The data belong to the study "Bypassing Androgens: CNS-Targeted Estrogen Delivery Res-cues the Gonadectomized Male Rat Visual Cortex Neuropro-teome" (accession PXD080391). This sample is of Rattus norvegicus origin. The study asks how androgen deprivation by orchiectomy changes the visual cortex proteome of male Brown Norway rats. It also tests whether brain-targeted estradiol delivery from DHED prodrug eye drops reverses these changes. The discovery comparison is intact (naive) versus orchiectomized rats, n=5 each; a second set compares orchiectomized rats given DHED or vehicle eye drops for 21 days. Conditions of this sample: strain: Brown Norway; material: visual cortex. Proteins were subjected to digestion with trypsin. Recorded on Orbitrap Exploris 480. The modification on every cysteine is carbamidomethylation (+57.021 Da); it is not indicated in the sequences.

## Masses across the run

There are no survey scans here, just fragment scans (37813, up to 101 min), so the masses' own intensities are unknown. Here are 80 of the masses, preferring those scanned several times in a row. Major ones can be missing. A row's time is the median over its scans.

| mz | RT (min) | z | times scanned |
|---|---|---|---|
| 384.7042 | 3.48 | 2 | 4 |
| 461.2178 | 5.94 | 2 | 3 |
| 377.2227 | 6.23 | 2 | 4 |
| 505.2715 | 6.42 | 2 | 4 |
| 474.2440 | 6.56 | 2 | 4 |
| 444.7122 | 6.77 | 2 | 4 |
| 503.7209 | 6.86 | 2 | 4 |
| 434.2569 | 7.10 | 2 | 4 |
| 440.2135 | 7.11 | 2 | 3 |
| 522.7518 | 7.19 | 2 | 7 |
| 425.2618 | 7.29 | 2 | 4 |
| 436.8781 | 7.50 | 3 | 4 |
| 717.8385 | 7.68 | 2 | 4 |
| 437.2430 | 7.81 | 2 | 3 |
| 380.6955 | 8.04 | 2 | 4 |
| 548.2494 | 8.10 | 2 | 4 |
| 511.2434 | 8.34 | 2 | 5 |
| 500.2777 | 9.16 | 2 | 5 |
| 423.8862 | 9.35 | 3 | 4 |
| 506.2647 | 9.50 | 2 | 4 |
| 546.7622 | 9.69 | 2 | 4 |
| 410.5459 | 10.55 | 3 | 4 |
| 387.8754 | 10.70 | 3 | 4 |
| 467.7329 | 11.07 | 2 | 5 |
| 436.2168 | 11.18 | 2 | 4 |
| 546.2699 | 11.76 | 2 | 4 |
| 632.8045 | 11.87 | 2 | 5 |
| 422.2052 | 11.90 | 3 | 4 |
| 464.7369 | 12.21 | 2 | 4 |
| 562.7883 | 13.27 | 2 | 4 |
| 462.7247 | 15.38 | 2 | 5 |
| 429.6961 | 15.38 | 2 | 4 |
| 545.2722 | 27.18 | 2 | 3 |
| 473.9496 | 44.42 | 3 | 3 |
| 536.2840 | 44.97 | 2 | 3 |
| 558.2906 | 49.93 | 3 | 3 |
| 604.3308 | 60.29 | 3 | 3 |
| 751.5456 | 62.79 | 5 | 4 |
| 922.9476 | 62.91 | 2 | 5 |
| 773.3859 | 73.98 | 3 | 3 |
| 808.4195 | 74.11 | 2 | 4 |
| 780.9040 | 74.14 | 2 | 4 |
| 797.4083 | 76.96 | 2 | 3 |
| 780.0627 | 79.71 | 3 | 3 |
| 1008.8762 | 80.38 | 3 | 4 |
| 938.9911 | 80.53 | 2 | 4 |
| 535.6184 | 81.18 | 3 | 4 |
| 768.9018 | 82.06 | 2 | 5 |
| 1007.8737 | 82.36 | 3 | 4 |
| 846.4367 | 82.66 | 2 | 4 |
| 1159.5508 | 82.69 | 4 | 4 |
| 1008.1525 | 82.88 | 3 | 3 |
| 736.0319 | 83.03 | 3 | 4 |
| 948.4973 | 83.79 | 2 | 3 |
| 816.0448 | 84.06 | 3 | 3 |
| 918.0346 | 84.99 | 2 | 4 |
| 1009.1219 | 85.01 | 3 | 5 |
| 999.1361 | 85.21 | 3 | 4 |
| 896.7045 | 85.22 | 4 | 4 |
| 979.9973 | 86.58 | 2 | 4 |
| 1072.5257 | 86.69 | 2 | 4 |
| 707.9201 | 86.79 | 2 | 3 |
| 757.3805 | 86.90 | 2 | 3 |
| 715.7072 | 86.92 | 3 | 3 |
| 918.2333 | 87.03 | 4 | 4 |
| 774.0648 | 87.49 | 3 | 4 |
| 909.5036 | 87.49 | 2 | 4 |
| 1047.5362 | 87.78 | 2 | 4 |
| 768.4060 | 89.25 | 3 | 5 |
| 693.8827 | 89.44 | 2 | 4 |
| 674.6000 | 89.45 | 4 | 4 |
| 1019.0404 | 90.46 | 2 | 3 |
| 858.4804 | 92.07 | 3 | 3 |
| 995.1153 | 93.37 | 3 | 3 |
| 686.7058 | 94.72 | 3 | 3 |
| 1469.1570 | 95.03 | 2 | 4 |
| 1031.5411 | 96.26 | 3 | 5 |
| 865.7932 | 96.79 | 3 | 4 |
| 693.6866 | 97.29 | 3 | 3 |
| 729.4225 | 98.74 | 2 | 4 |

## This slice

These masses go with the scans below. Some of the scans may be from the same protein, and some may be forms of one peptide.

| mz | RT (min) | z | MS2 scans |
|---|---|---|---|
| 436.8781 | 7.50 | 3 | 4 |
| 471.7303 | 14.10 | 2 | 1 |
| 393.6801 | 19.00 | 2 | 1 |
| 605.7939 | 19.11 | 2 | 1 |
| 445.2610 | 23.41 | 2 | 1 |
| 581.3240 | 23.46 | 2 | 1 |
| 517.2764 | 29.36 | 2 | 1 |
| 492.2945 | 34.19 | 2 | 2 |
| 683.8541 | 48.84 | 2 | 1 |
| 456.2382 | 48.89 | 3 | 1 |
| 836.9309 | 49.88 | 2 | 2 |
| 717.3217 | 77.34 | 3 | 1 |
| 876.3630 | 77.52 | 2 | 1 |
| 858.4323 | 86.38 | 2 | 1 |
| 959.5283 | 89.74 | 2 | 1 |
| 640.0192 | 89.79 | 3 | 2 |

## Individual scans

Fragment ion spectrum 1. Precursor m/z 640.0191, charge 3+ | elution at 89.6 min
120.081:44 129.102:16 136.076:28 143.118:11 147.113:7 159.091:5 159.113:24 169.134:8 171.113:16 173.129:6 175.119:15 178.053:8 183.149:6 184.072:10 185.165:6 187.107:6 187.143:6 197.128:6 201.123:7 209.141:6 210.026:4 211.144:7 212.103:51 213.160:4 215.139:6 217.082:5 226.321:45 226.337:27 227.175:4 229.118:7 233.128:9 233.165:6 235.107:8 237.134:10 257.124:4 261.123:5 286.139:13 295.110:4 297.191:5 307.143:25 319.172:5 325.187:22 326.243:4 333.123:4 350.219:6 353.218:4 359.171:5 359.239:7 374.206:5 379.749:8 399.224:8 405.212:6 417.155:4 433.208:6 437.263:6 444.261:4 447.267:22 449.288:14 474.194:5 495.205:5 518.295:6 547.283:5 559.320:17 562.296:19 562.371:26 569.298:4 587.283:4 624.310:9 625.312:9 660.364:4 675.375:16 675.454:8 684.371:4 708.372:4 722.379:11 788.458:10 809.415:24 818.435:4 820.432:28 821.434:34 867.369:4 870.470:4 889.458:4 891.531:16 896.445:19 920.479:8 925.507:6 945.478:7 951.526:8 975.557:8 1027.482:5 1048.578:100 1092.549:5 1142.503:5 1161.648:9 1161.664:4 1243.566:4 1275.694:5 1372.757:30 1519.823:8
Peptide matches:
1) LGLDFPNLPYLIDGSRK, probability 0.99
Protein: Glutathione S-transferase Mu 1 (Gstm1, P04905)
Fragment ions:
mz,ion
1048.578,y9+
120.081,immonium F
1372.757,y12+
136.076,immonium Y
809.415,y14-NH3++
447.267,y4+
325.187,int(PNL)
562.296,y5+
675.375,y6+
171.113,b2+
129.102,y1-H2O+
286.139,int(GLD)
143.118,a2+
788.458,y7+
399.224,b4+
951.526,y8+
1519.823,y13+
147.113,y1+
433.208,int(GLDF)
1275.694,y11+
359.171,int(FPN)
474.194,int(DFPN)
374.206,int(LPY)
1161.664,y10+
870.470,b8+
Likely co-fragmented peptide: HVLVILTDMSSYAEALR, charge 3, m/z 640.01; its peaks: y1+ 175.119, b2+ 237.134, b3+ 350.219, y3+ 359.239, b4+ 449.288, y5+ 559.320, b5+ 562.371, b6+ 675.454, y6+ 722.379, b8+ 891.531, y8+ 896.445, y9+ 1027.482, y11+ 1243.566

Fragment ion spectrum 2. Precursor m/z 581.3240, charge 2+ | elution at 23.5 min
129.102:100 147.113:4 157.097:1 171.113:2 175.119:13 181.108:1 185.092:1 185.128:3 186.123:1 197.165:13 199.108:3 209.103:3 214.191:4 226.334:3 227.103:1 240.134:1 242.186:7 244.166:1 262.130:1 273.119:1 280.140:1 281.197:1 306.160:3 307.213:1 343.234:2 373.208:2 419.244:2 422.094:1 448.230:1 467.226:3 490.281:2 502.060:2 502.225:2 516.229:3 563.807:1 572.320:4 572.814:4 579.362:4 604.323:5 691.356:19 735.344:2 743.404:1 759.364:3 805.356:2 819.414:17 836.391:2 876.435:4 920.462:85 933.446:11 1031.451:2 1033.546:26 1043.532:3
Peptide matches:
1) KITQSNAIMR, probability 0.99
Protein: Glutathione S-transferase Mu 1 (Gstm1, P04905)
Fragment ions:
mz,ion
920.462,y8+
1033.546,y9+
691.356,y6+
819.414,y7+
175.119,y1+
242.186,b2+
604.323,y5+
572.814,p-NH3++
214.191,a2+
572.320,p-H2O++
306.160,y2+
185.128,int(AI)
490.281,y4+
419.244,y3+
343.234,b3+
743.404,b7+
273.119,int(SNA)

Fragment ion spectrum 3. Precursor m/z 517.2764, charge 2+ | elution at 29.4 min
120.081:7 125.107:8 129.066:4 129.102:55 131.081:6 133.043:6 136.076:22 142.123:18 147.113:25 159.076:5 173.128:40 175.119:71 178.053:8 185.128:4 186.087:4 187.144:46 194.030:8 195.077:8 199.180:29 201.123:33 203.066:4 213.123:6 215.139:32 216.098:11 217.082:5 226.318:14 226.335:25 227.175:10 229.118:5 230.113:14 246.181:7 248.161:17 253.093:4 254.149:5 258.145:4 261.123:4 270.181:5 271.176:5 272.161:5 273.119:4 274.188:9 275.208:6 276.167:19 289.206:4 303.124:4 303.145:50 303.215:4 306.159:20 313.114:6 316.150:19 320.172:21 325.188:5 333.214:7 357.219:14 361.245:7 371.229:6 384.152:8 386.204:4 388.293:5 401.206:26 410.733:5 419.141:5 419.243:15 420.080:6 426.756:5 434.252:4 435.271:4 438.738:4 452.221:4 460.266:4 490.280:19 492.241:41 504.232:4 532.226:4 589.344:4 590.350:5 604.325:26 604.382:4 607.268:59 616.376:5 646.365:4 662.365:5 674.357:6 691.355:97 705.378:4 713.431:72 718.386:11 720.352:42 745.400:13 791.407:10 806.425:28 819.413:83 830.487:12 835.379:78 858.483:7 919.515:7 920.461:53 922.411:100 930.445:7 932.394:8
Against scan 2, the neutral mass is about 128.10 Da lighter. Recurring here: scan 2's y1+, y2+, y3+, y4+, y5+, y6+, y7+ and y8+. Moved by the same mass: that scan's b3+ to 215.139 (b2+ here).
Peptide matches:
1) ITQSNAIMR, probability 0.99
Protein: Glutathione S-transferase Mu 1 (Gstm1, P04905)
Fragment ions:
mz,ion
691.355,y6+
819.413,y7+
175.119,y1+
920.461,y8+
187.144,a2+
215.139,b2+
401.206,y7-H2O++
604.325,y5+
306.159,y2+
490.280,y4+
419.243,y3+
325.188,b3-H2O+
452.221,y8-NH3++
386.204,int(SNAI)
273.119,int(SNA)
Likely co-fragmented peptide: LSDLDSETR, charge 2, m/z 518.25; its peaks: b2+ 201.123, y2+ 276.167, b3+ 316.150, y4+ 492.241, y5+ 607.268, y6+ 720.352, y7+ 835.379, y8+ 922.411

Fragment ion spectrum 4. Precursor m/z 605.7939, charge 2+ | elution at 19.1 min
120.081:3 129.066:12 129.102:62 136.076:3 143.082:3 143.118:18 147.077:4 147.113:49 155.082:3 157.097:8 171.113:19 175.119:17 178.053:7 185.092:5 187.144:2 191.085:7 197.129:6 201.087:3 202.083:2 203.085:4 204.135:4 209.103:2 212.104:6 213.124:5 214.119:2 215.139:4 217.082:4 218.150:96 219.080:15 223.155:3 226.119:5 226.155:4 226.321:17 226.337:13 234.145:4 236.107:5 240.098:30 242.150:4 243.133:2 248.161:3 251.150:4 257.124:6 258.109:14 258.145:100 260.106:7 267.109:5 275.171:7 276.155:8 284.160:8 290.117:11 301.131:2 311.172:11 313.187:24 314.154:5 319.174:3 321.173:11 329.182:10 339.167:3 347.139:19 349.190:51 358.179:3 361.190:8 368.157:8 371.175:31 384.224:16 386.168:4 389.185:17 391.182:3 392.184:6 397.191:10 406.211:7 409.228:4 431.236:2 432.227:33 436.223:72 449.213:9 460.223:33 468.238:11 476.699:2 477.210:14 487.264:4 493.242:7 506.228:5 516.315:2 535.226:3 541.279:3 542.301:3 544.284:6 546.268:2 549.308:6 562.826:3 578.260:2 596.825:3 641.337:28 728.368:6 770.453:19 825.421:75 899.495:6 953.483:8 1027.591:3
Peptide matches:
1) EQQPSPGPAGSR, probability 0.99
Protein: Phosphoinositide phospholipase C (Plch2, A0A8I6GE85)
Fragment ions:
mz,ion
825.421,y9+
240.098,b2-H2O+
641.337,y7+
175.119,y1+
258.109,b2+
321.173,y7++
468.238,y10-H2O++
368.157,b3-H2O+
953.483,y10+
728.368,y8+
544.284,y6+
386.168,b3+
487.264,y5+
319.174,y3+
541.279,y11++

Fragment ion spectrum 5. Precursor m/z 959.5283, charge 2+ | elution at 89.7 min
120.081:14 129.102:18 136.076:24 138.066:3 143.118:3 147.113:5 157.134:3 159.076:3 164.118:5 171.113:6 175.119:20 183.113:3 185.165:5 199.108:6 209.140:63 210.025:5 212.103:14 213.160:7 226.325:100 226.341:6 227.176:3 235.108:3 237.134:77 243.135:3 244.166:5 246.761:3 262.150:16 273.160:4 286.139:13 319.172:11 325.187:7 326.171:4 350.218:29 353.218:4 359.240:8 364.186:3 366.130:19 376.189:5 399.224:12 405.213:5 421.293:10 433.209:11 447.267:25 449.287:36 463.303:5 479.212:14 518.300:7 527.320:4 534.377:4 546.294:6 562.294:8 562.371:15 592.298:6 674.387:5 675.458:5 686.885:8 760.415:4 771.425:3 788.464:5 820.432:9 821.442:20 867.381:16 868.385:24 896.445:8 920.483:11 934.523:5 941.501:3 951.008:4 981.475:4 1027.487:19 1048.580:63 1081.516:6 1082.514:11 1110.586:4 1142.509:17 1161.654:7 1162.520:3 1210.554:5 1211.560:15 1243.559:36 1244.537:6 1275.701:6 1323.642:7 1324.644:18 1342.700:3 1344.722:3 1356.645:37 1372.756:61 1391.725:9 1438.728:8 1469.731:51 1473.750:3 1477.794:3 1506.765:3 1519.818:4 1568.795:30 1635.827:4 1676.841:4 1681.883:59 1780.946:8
The same neutral mass as scan 1, at another charge and at about the same time. Recurring here: that scan's y4+, y5+, y7+, y9+, y10+, y11+, y12+ and y13+.
Peptide matches:
1) LGLDFPNLPYLIDGSRK, probability 0.98
Protein: Glutathione S-transferase Mu 1 (Gstm1, P04905)
Fragment ions:
mz,ion
1048.580,y9+
1372.756,y12+
447.267,y4+
136.076,immonium Y
129.102,y1-H2O+
120.081,immonium F
399.224,b4+
562.294,y5+
686.885,y12++
518.300,a5+
1161.654,y10+
1275.701,y11+
546.294,b5+
171.113,b2+
147.113,y1+
788.464,y7+
951.008,p-NH3++
760.415,y13++
1519.818,y13+
771.425,y7-NH3+
143.118,a2+
Likely co-fragmented peptide: HVLVILTDMSSYAEALR, charge 2, m/z 959.51; its peaks: y1+ 175.119, b2+ 237.134, b3+ 350.218, y3+ 359.240, b4+ 449.287, b5+ 562.371, b6+ 675.458, y8+ 896.445, y9+ 1027.487, y10+ 1142.509, y11+ 1243.559, y12+ 1356.645, y13+ 1469.731, y14+ 1568.795, y15+ 1681.883, y16+ 1780.946

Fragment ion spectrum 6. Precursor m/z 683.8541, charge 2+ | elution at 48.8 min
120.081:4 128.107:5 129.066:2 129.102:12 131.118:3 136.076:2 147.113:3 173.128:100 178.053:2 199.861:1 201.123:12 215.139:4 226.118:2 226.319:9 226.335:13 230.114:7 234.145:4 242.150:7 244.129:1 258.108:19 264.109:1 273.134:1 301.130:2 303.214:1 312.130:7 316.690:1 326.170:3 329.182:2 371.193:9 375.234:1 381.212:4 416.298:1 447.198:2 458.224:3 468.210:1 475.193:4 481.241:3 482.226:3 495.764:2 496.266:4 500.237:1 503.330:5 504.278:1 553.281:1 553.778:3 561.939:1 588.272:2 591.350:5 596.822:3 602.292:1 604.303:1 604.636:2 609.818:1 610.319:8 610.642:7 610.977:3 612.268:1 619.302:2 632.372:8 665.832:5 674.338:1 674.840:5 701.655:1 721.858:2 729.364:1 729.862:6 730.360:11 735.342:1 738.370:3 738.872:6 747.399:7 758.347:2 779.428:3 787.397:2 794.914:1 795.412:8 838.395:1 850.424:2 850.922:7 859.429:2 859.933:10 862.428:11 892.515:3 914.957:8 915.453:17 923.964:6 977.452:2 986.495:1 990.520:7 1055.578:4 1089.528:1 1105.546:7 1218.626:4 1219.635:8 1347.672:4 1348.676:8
Peptide matches:
1) SSHYLSTPIFSK, probability 0.90
Protein: a variant or close relative of Glutathione S-transferase Mu 1 (Gstm1, P04905)
Fragment ions:
mz,ion
129.102,y1-H2O+
312.130,b3+
591.350,y5+
381.212,y3+
234.145,y2+
1055.578,y9+
120.081,immonium F
475.193,b4+
892.515,y8+
596.822,y10++
147.113,y1+
779.428,y7+
588.272,b5+
447.198,a4+
758.347,b7-H2O+
136.076,immonium Y
986.495,b9+
Likely co-fragmented peptide: SIQEIQELDKDDESLRK, charge 3, m/z 682.68; its peaks: b2+ 201.123, y2+ 303.214, b3+ 329.182, y3+ 416.298, b4+ 458.224, y4+ 503.330, y5+ 632.372, y6+ 747.399, y7+ 862.428, y8+ 990.520, y9+ 1105.546, y10+ 1218.626, y11+ 1347.672

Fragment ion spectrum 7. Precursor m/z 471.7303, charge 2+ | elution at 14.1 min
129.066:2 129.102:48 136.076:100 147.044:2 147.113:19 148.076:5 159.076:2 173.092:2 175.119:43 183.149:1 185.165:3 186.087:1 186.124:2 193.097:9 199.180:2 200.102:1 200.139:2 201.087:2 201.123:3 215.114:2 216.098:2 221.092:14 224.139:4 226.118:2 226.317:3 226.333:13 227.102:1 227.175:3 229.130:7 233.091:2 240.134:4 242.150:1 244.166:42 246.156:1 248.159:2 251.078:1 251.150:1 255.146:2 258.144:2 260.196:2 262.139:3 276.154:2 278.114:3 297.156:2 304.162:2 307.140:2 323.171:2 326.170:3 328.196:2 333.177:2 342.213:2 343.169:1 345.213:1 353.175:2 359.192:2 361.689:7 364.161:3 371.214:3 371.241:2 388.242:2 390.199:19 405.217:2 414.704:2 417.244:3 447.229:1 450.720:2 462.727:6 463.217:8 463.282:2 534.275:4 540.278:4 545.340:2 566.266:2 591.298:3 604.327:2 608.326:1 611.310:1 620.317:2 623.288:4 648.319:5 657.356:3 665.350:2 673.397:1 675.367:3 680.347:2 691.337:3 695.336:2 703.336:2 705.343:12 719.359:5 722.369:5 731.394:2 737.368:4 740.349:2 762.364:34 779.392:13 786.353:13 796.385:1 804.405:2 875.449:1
Peptide matches:
1) YGGGGYGRR, probability 0.99
Protein: Serine/arginine-rich splicing factor 2 (Srsf2, Q6PDU1)
Fragment ions:
mz,ion
136.076,immonium Y
175.119,y1+
762.364,y8-NH3+
390.199,y8++
221.092,b2+
779.392,y8+
705.343,y7-NH3+
193.097,a2+
463.217,p-NH3++
361.689,y7++
462.727,p-H2O++
648.319,y6-NH3+
722.369,y7+
534.275,y4-NH3+
278.114,b3+
371.214,y3-NH3+
591.298,y5-NH3+
333.177,y6++
276.154,y4++
353.175,y7-NH3++
388.242,y3+
665.350,y6+
608.326,y5+

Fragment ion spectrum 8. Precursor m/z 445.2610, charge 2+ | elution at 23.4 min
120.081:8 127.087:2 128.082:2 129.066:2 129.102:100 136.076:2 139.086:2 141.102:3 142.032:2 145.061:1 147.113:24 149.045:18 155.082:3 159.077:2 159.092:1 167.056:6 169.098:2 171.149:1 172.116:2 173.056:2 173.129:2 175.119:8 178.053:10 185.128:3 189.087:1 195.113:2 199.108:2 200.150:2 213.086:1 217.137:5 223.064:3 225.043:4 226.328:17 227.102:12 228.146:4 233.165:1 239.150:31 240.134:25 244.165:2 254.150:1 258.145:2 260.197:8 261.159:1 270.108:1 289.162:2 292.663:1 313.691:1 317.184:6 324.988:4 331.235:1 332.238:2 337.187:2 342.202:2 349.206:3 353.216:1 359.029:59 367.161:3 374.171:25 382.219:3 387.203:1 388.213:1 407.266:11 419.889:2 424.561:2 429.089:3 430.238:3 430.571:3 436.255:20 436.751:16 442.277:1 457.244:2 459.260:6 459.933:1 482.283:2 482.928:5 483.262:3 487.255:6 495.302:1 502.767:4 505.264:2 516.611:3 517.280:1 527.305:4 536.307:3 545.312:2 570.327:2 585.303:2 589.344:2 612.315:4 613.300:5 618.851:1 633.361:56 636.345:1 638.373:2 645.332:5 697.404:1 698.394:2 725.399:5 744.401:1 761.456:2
Peptide matches:
1) QKPEFLK, probability 0.99
Protein: Glutathione S-transferase Mu 1 (Gstm1, P04905)
Fragment ions:
mz,ion
129.102,y1-H2O+
633.361,y5+
239.150,b2-H2O+
240.134,b2-NH3+
374.171,int(PEF)
147.113,y1+
436.255,p-H2O++
436.751,p-NH3++
407.266,y3+
120.081,immonium F
260.197,y2+
487.255,int(PEFL)
317.184,y5++
725.399,b6-H2O+
613.300,b5-NH3+
612.315,b5-H2O+
536.307,y4+
337.187,b3-NH3+
761.456,y6+

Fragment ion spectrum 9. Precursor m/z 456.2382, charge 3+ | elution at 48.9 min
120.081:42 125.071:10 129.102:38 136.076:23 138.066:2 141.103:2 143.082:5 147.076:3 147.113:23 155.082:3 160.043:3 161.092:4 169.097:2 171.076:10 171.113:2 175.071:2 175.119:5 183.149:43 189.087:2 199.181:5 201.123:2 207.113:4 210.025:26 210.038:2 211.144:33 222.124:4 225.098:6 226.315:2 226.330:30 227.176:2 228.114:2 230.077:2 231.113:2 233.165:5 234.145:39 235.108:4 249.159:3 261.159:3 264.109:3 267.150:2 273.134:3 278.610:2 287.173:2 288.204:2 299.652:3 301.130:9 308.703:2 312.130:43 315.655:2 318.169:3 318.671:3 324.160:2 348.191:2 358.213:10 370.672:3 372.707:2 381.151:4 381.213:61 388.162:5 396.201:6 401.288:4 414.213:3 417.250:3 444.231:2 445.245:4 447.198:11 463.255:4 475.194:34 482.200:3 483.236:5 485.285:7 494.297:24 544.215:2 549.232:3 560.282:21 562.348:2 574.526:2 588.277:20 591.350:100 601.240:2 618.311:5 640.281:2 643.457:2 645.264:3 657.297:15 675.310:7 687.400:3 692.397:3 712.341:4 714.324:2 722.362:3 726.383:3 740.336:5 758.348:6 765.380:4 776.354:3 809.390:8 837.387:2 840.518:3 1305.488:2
The same neutral mass as scan 6, at another charge and at about the same time. Shared peaks include scan 6's b3+, b4+, b5+, y1+, y2+, y3+ and y5+.
Peptide matches:
1) SSHYLSTPIFSK, probability 0.99
Protein: a variant or close relative of Glutathione S-transferase Mu 1 (Gstm1, P04905)
Fragment ions:
mz,ion
591.350,y5+
381.213,y3+
183.149,int(PI-CO)
312.130,b3+
120.081,immonium F
234.145,y2+
129.102,y1-H2O+
475.194,b4+
211.144,int(PI)
494.297,y4+
136.076,immonium Y
147.113,y1+
560.282,a5+
588.277,b5+
657.297,b6-H2O+
447.198,a4+
171.076,int(ST-H2O)
358.213,int(PIF)
301.130,int(HY)
675.310,b6+
758.348,b7-H2O+
225.098,int(SH)
233.165,int(IF-CO)
388.162,int(SHY)
235.108,int(FS)
207.113,int(FS-CO)
161.092,int(ST-CO)
445.245,int(PIFS)
147.076,a2+
692.397,y6+
414.213,int(HYL)
273.134,int(HY-CO)
776.354,b7+
261.159,int(IF)
175.071,b2+
287.173,y5-H2O++
189.087,int(ST)
348.191,int(IFS)
201.123,int(LS)

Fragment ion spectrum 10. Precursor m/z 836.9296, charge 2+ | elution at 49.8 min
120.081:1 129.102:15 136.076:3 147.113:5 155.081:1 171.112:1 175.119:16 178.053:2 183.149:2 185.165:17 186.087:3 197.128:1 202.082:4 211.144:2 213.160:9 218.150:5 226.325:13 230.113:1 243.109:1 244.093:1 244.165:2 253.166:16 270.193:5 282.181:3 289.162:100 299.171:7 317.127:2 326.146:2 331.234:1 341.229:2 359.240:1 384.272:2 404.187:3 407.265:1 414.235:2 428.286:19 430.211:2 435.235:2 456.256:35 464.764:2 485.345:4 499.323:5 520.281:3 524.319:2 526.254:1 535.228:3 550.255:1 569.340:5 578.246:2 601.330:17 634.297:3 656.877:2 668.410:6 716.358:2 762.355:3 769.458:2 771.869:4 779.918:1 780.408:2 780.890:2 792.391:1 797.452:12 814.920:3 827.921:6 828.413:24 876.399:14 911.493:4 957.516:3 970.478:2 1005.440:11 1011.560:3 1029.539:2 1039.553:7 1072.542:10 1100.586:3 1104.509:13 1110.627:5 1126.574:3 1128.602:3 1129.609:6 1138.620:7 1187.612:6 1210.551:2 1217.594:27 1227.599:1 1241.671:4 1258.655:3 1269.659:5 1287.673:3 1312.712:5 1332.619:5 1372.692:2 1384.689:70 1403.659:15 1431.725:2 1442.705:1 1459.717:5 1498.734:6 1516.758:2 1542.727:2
Peptide matches:
1) IRADIVENQVMDNR, probability 0.90
Protein: Glutathione S-transferase Mu 1 (Gstm1, P04905)
Fragment ions:
mz,ion
289.162,y2+
1384.689,b12+
456.256,b4+
1217.594,y10+
828.413,p-NH3++
185.165,int(IV-CO)
253.166,b2-NH3+
175.119,y1+
1403.659,y12+
876.399,y7+
1104.509,y9+
797.452,b7+
1005.440,y8+
213.160,int(IV)
1138.620,b10+
1039.553,b9+
668.410,b6+
1498.734,b13+
827.921,p-H2O++
1269.659,b11+
270.193,b2+
1332.619,y11+
1110.627,a10+
569.340,b5+
911.493,b8+
1241.671,a11+
771.869,y13-NH3++
535.228,y4+
404.187,y3+
634.297,y5+
1011.560,a9+
762.355,y6+
520.281,b9++
769.458,a7+
1542.727,y13-NH3+
341.229,b3+
243.109,int(NQ)
244.093,int(EN)

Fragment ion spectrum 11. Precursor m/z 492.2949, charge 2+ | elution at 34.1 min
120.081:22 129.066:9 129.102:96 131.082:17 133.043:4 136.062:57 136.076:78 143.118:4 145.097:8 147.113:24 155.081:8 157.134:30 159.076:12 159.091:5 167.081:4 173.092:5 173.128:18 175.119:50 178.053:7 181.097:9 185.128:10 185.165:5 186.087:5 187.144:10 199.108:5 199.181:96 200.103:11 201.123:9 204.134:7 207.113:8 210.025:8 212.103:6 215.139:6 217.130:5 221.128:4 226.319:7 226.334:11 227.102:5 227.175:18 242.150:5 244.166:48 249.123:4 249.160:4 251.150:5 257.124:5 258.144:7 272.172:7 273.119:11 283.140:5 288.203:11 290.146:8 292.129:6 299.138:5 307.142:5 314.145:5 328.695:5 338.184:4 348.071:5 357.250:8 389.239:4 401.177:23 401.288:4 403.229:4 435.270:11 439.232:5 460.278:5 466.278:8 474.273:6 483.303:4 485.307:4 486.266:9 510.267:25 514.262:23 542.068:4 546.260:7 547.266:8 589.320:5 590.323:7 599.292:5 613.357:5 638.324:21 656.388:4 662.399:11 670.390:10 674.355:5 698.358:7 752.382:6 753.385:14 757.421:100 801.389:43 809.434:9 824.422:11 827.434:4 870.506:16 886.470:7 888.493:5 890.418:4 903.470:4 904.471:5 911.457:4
Peptide matches:
1) IISGQQLPK, probability 0.90
Protein: Phosphoinositide phospholipase C (Plch2, A0A8I6GE85)
Fragment ions:
mz,ion
757.421,y7+
129.102,y1-H2O+
199.181,a2+
244.166,y2+
147.113,y1+
401.177,int(SGQQ)
227.175,b2+
870.506,y8+
273.119,int(SGQ)
670.390,y6+
357.250,y3+
258.144,int(ISG)
314.145,int(GQQ)
485.307,y4+
Likely co-fragmented peptide: ASAYEALEK, charge 2, m/z 491.25; its peaks: b2+ 159.076, y3+ 389.239, y4+ 460.278, y5+ 589.320, y6+ 752.382

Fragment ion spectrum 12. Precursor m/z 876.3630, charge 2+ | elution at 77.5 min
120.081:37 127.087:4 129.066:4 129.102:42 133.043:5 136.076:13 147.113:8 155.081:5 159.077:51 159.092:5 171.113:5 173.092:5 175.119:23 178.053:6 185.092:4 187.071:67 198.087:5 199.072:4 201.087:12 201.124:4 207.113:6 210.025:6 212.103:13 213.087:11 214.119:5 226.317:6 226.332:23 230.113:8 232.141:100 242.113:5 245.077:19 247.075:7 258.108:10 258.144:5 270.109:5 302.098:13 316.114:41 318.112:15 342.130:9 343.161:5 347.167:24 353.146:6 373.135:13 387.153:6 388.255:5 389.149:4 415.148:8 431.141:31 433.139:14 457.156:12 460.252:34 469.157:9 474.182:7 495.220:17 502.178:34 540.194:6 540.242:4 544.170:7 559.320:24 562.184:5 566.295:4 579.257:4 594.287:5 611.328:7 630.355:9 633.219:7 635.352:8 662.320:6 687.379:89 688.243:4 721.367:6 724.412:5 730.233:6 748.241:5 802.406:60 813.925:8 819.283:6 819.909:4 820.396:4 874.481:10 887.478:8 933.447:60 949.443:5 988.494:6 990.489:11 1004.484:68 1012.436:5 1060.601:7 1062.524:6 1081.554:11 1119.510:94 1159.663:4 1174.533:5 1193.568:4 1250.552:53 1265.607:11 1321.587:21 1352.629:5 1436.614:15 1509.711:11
Peptide matches:
1) DAEDAMDAMDGAVLDGR, probability 0.99
Protein: Serine/arginine-rich splicing factor 2 (Srsf2, Q6PDU1)
Fragment ions:
mz,ion
232.141,y2+
1119.510,y11+
687.379,y7+
1004.484,y10+
187.071,b2+
933.447,y9+
802.406,y8+
1250.552,y12+
159.077,a2+
316.114,b3+
460.252,y4+
502.178,b5+
431.141,b4+
559.320,y5+
347.167,y3+
175.119,y1+
1321.587,y13+
245.077,int(ED)
318.112,int(DAM)
1436.614,y14+
433.139,int(DAMD)
201.087,int(AE)
630.355,y6+
474.182,a5+
247.075,int(MD)
633.219,b6+
387.153,int(AEDA)
730.233,b7-H2O+
819.283,b8+
343.161,int(DGAV)
171.113,int(AV)
748.241,b7+
173.092,int(AE-CO)
129.066,int(GA)
389.149,int(AMDA)
Likely co-fragmented peptide: AAQGPPLPAAPPNADVVASTQTALLQK, charge 3, m/z 876.14; its peaks: y1+ 147.113, y3+ 388.255, b7+ 635.352, b10+ 874.481, y10+ 1060.601, y11+ 1159.663

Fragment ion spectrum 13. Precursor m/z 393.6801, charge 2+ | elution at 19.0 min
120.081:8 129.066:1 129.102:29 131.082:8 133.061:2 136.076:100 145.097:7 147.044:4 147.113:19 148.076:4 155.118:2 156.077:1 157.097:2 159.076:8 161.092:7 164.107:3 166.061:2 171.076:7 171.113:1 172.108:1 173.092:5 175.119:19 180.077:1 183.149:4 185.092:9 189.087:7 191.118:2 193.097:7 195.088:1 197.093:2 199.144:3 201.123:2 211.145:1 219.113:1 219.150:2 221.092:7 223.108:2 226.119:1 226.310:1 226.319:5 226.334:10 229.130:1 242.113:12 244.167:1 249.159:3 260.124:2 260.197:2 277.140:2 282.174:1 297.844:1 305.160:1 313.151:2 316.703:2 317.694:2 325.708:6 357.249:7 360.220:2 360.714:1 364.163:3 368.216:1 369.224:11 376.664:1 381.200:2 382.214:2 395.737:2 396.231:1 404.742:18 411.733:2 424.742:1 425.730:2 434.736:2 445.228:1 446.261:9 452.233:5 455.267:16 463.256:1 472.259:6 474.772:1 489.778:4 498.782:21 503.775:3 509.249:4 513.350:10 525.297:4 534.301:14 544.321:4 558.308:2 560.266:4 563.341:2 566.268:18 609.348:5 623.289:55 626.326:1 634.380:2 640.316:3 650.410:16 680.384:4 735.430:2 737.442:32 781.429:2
Compared with scan 7, this peptide measures about 156.10 Da lighter. Shared peaks include scan 7's b2+ and y1+. Moved by the same mass: scan 7's y6+ to 509.249 (y5+ here), y7+ to 566.268 (y6+ here), y8+ to 623.289 (y7+ here).
Peptide matches:
1) YGGGGYGR, probability 0.95
Protein: Serine/arginine-rich splicing factor 2 (Srsf2, Q6PDU1)
Fragment ions:
mz,ion
136.076,immonium Y
623.289,y7+
175.119,y1+
566.268,y6+
221.092,b2+
193.097,a2+
509.249,y5+

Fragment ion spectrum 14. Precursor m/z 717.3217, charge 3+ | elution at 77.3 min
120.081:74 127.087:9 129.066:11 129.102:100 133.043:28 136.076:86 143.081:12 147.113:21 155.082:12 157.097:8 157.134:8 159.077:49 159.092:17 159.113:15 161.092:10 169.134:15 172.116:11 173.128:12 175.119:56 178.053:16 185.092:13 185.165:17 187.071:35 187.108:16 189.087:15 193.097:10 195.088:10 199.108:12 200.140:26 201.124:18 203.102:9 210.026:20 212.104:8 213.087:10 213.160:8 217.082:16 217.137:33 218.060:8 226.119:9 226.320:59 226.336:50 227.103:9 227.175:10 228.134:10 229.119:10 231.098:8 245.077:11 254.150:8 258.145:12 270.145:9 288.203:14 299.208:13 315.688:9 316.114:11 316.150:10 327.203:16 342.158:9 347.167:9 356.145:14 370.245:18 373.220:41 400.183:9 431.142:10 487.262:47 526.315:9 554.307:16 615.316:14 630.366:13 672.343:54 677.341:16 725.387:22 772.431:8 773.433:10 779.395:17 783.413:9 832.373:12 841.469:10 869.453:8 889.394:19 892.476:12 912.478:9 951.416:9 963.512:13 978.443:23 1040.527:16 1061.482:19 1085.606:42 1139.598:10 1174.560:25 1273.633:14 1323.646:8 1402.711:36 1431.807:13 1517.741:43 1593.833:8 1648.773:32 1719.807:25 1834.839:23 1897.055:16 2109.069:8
Against scan 12, this peptide measures about 398.23 Da heavier. Shared peaks include that scan's b2+, b3+, b4+ and y1+. Moved by the same mass: that scan's y2+ to 630.366 (y5+ here), y7+ to 1085.606 (y10+ here), y10+ to 1402.711 (y13+ here), y11+ to 1517.741 (y14+ here), y12+ to 1648.773 (y15+ here).
Peptide matches:
1) DAEDAMDAMDGAVLDGRELR, probability 0.99
Protein: Serine/arginine-rich splicing factor 2 (Srsf2, Q6PDU1)
Fragment ions:
mz,ion
175.119,y1+
159.077,a2+
1517.741,y14+
1085.606,y10+
1402.711,y13+
187.071,b2+
1648.773,y15+
1719.807,y16+
1834.839,y17+
288.203,y2+
630.366,y5+
316.114,b3+
431.142,b4+
228.134,int(GAV)
315.688,y5++
Likely co-fragmented peptide: AKVAPEEVSEVIFGHVLTAGCGQNPTR, charge 4, m/z 717.37; its peaks: b2+ 200.140, b3+ 299.208, b4+ 370.245, y3+ 373.220, y4+ 487.262, y5+ 615.316, y6+ 672.343, b7+ 725.387, y7+ 832.373, y8+ 889.394, b10+ 1040.527, y10+ 1061.482, b11+ 1139.598, y11+ 1174.560, y12+ 1273.633, b15+ 1593.833

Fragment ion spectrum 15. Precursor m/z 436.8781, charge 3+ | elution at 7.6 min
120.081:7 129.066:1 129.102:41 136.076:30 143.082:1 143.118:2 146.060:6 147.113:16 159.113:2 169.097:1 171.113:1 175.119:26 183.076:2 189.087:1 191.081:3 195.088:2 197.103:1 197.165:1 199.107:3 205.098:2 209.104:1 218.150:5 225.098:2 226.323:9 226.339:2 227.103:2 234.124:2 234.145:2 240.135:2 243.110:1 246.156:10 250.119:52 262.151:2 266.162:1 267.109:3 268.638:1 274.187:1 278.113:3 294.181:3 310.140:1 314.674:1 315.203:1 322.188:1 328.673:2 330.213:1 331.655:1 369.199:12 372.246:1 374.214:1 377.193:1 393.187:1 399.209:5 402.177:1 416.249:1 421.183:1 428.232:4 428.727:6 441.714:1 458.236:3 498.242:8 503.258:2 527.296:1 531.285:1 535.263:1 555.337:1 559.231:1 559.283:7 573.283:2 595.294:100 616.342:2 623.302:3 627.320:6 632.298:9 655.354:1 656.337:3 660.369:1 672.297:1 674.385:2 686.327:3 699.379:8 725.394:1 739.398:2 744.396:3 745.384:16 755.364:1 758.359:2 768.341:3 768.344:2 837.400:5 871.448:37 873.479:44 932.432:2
Peptide matches:
1) YGRPPDSHHSR, probability 0.90
Protein: Serine/arginine-rich splicing factor 2 (Srsf2, Q6PDU1)
Fragment ions:
mz,ion
136.076,immonium Y
175.119,y1+
399.209,y3+
686.327,b6+
623.302,y5+
262.151,y2+
573.283,y10++
932.432,y8+
268.638,y4++
377.193,b3+
Likely co-fragmented peptide: NYPEGHR, charge 2, m/z 436.70; its peaks: b2+ 278.113, y3+ 369.199, y4+ 498.242, y5+ 595.294, y6+ 758.359

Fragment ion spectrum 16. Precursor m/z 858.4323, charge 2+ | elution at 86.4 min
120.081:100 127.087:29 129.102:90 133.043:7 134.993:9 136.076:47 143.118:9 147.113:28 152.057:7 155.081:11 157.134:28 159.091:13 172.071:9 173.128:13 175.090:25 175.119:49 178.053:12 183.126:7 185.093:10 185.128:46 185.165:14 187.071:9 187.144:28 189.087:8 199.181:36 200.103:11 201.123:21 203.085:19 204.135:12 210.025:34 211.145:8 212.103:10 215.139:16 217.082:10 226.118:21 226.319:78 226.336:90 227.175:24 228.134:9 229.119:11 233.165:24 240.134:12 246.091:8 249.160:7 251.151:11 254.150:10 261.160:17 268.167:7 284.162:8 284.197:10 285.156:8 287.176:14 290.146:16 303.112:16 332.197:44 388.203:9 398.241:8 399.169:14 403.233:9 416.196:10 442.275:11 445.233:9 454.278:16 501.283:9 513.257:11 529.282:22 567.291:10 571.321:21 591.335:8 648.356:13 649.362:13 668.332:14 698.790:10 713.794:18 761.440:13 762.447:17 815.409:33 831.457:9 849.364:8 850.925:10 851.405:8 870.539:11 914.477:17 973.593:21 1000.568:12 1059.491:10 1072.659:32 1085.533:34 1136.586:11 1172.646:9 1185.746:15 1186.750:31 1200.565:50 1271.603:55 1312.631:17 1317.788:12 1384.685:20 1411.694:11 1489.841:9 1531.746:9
Peptide matches: unknown

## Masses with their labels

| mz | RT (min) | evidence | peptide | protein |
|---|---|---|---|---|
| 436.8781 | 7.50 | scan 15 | YGRPPDSHHSR | Srsf2 |
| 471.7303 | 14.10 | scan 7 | YGGGGYGRR | Srsf2 |
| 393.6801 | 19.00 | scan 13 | YGGGGYGR | Srsf2 |
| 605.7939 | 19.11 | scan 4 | EQQPSPGPAGSR | Plch2 |
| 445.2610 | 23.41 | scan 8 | QKPEFLK | Gstm1 |
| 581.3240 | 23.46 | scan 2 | KITQSNAIMR | Gstm1 |
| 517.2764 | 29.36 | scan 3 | ITQSNAIMR | Gstm1 |
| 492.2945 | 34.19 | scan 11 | IISGQQLPK | Plch2 |
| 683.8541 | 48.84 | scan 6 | SSHYLSTPIFSK | a variant or close relative of Gstm1 |
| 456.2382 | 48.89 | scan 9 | SSHYLSTPIFSK | a variant or close relative of Gstm1 |
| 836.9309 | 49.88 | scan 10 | IRADIVENQVMDNR | Gstm1 |
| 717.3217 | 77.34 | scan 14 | DAEDAMDAMDGAVLDGRELR | Srsf2 |
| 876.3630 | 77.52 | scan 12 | DAEDAMDAMDGAVLDGR | Srsf2 |
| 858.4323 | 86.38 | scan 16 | unknown | - |
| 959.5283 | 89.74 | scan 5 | LGLDFPNLPYLIDGSRK | Gstm1 |
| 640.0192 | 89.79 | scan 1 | LGLDFPNLPYLIDGSRK | Gstm1 |

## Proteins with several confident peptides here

- Scans 1, 2, 3, 5, 6, 8, 9 and 10: 6 peptides of Glutathione S-transferase Mu 1 (Gstm1, P04905) or of its close relatives.
- Scans 4 and 11: 2 peptides of Phosphoinositide phospholipase C (Plch2, A0A8I6GE85). These scans cover residues 850-858 and 1126-1137 of its 1243 residues.
- Scans 7, 12, 13, 14 and 15: 5 peptides of Serine/arginine-rich splicing factor 2 (Srsf2, Q6PDU1). These scans cover residues 67-86, 92-102 and 110-118 of its 221 residues.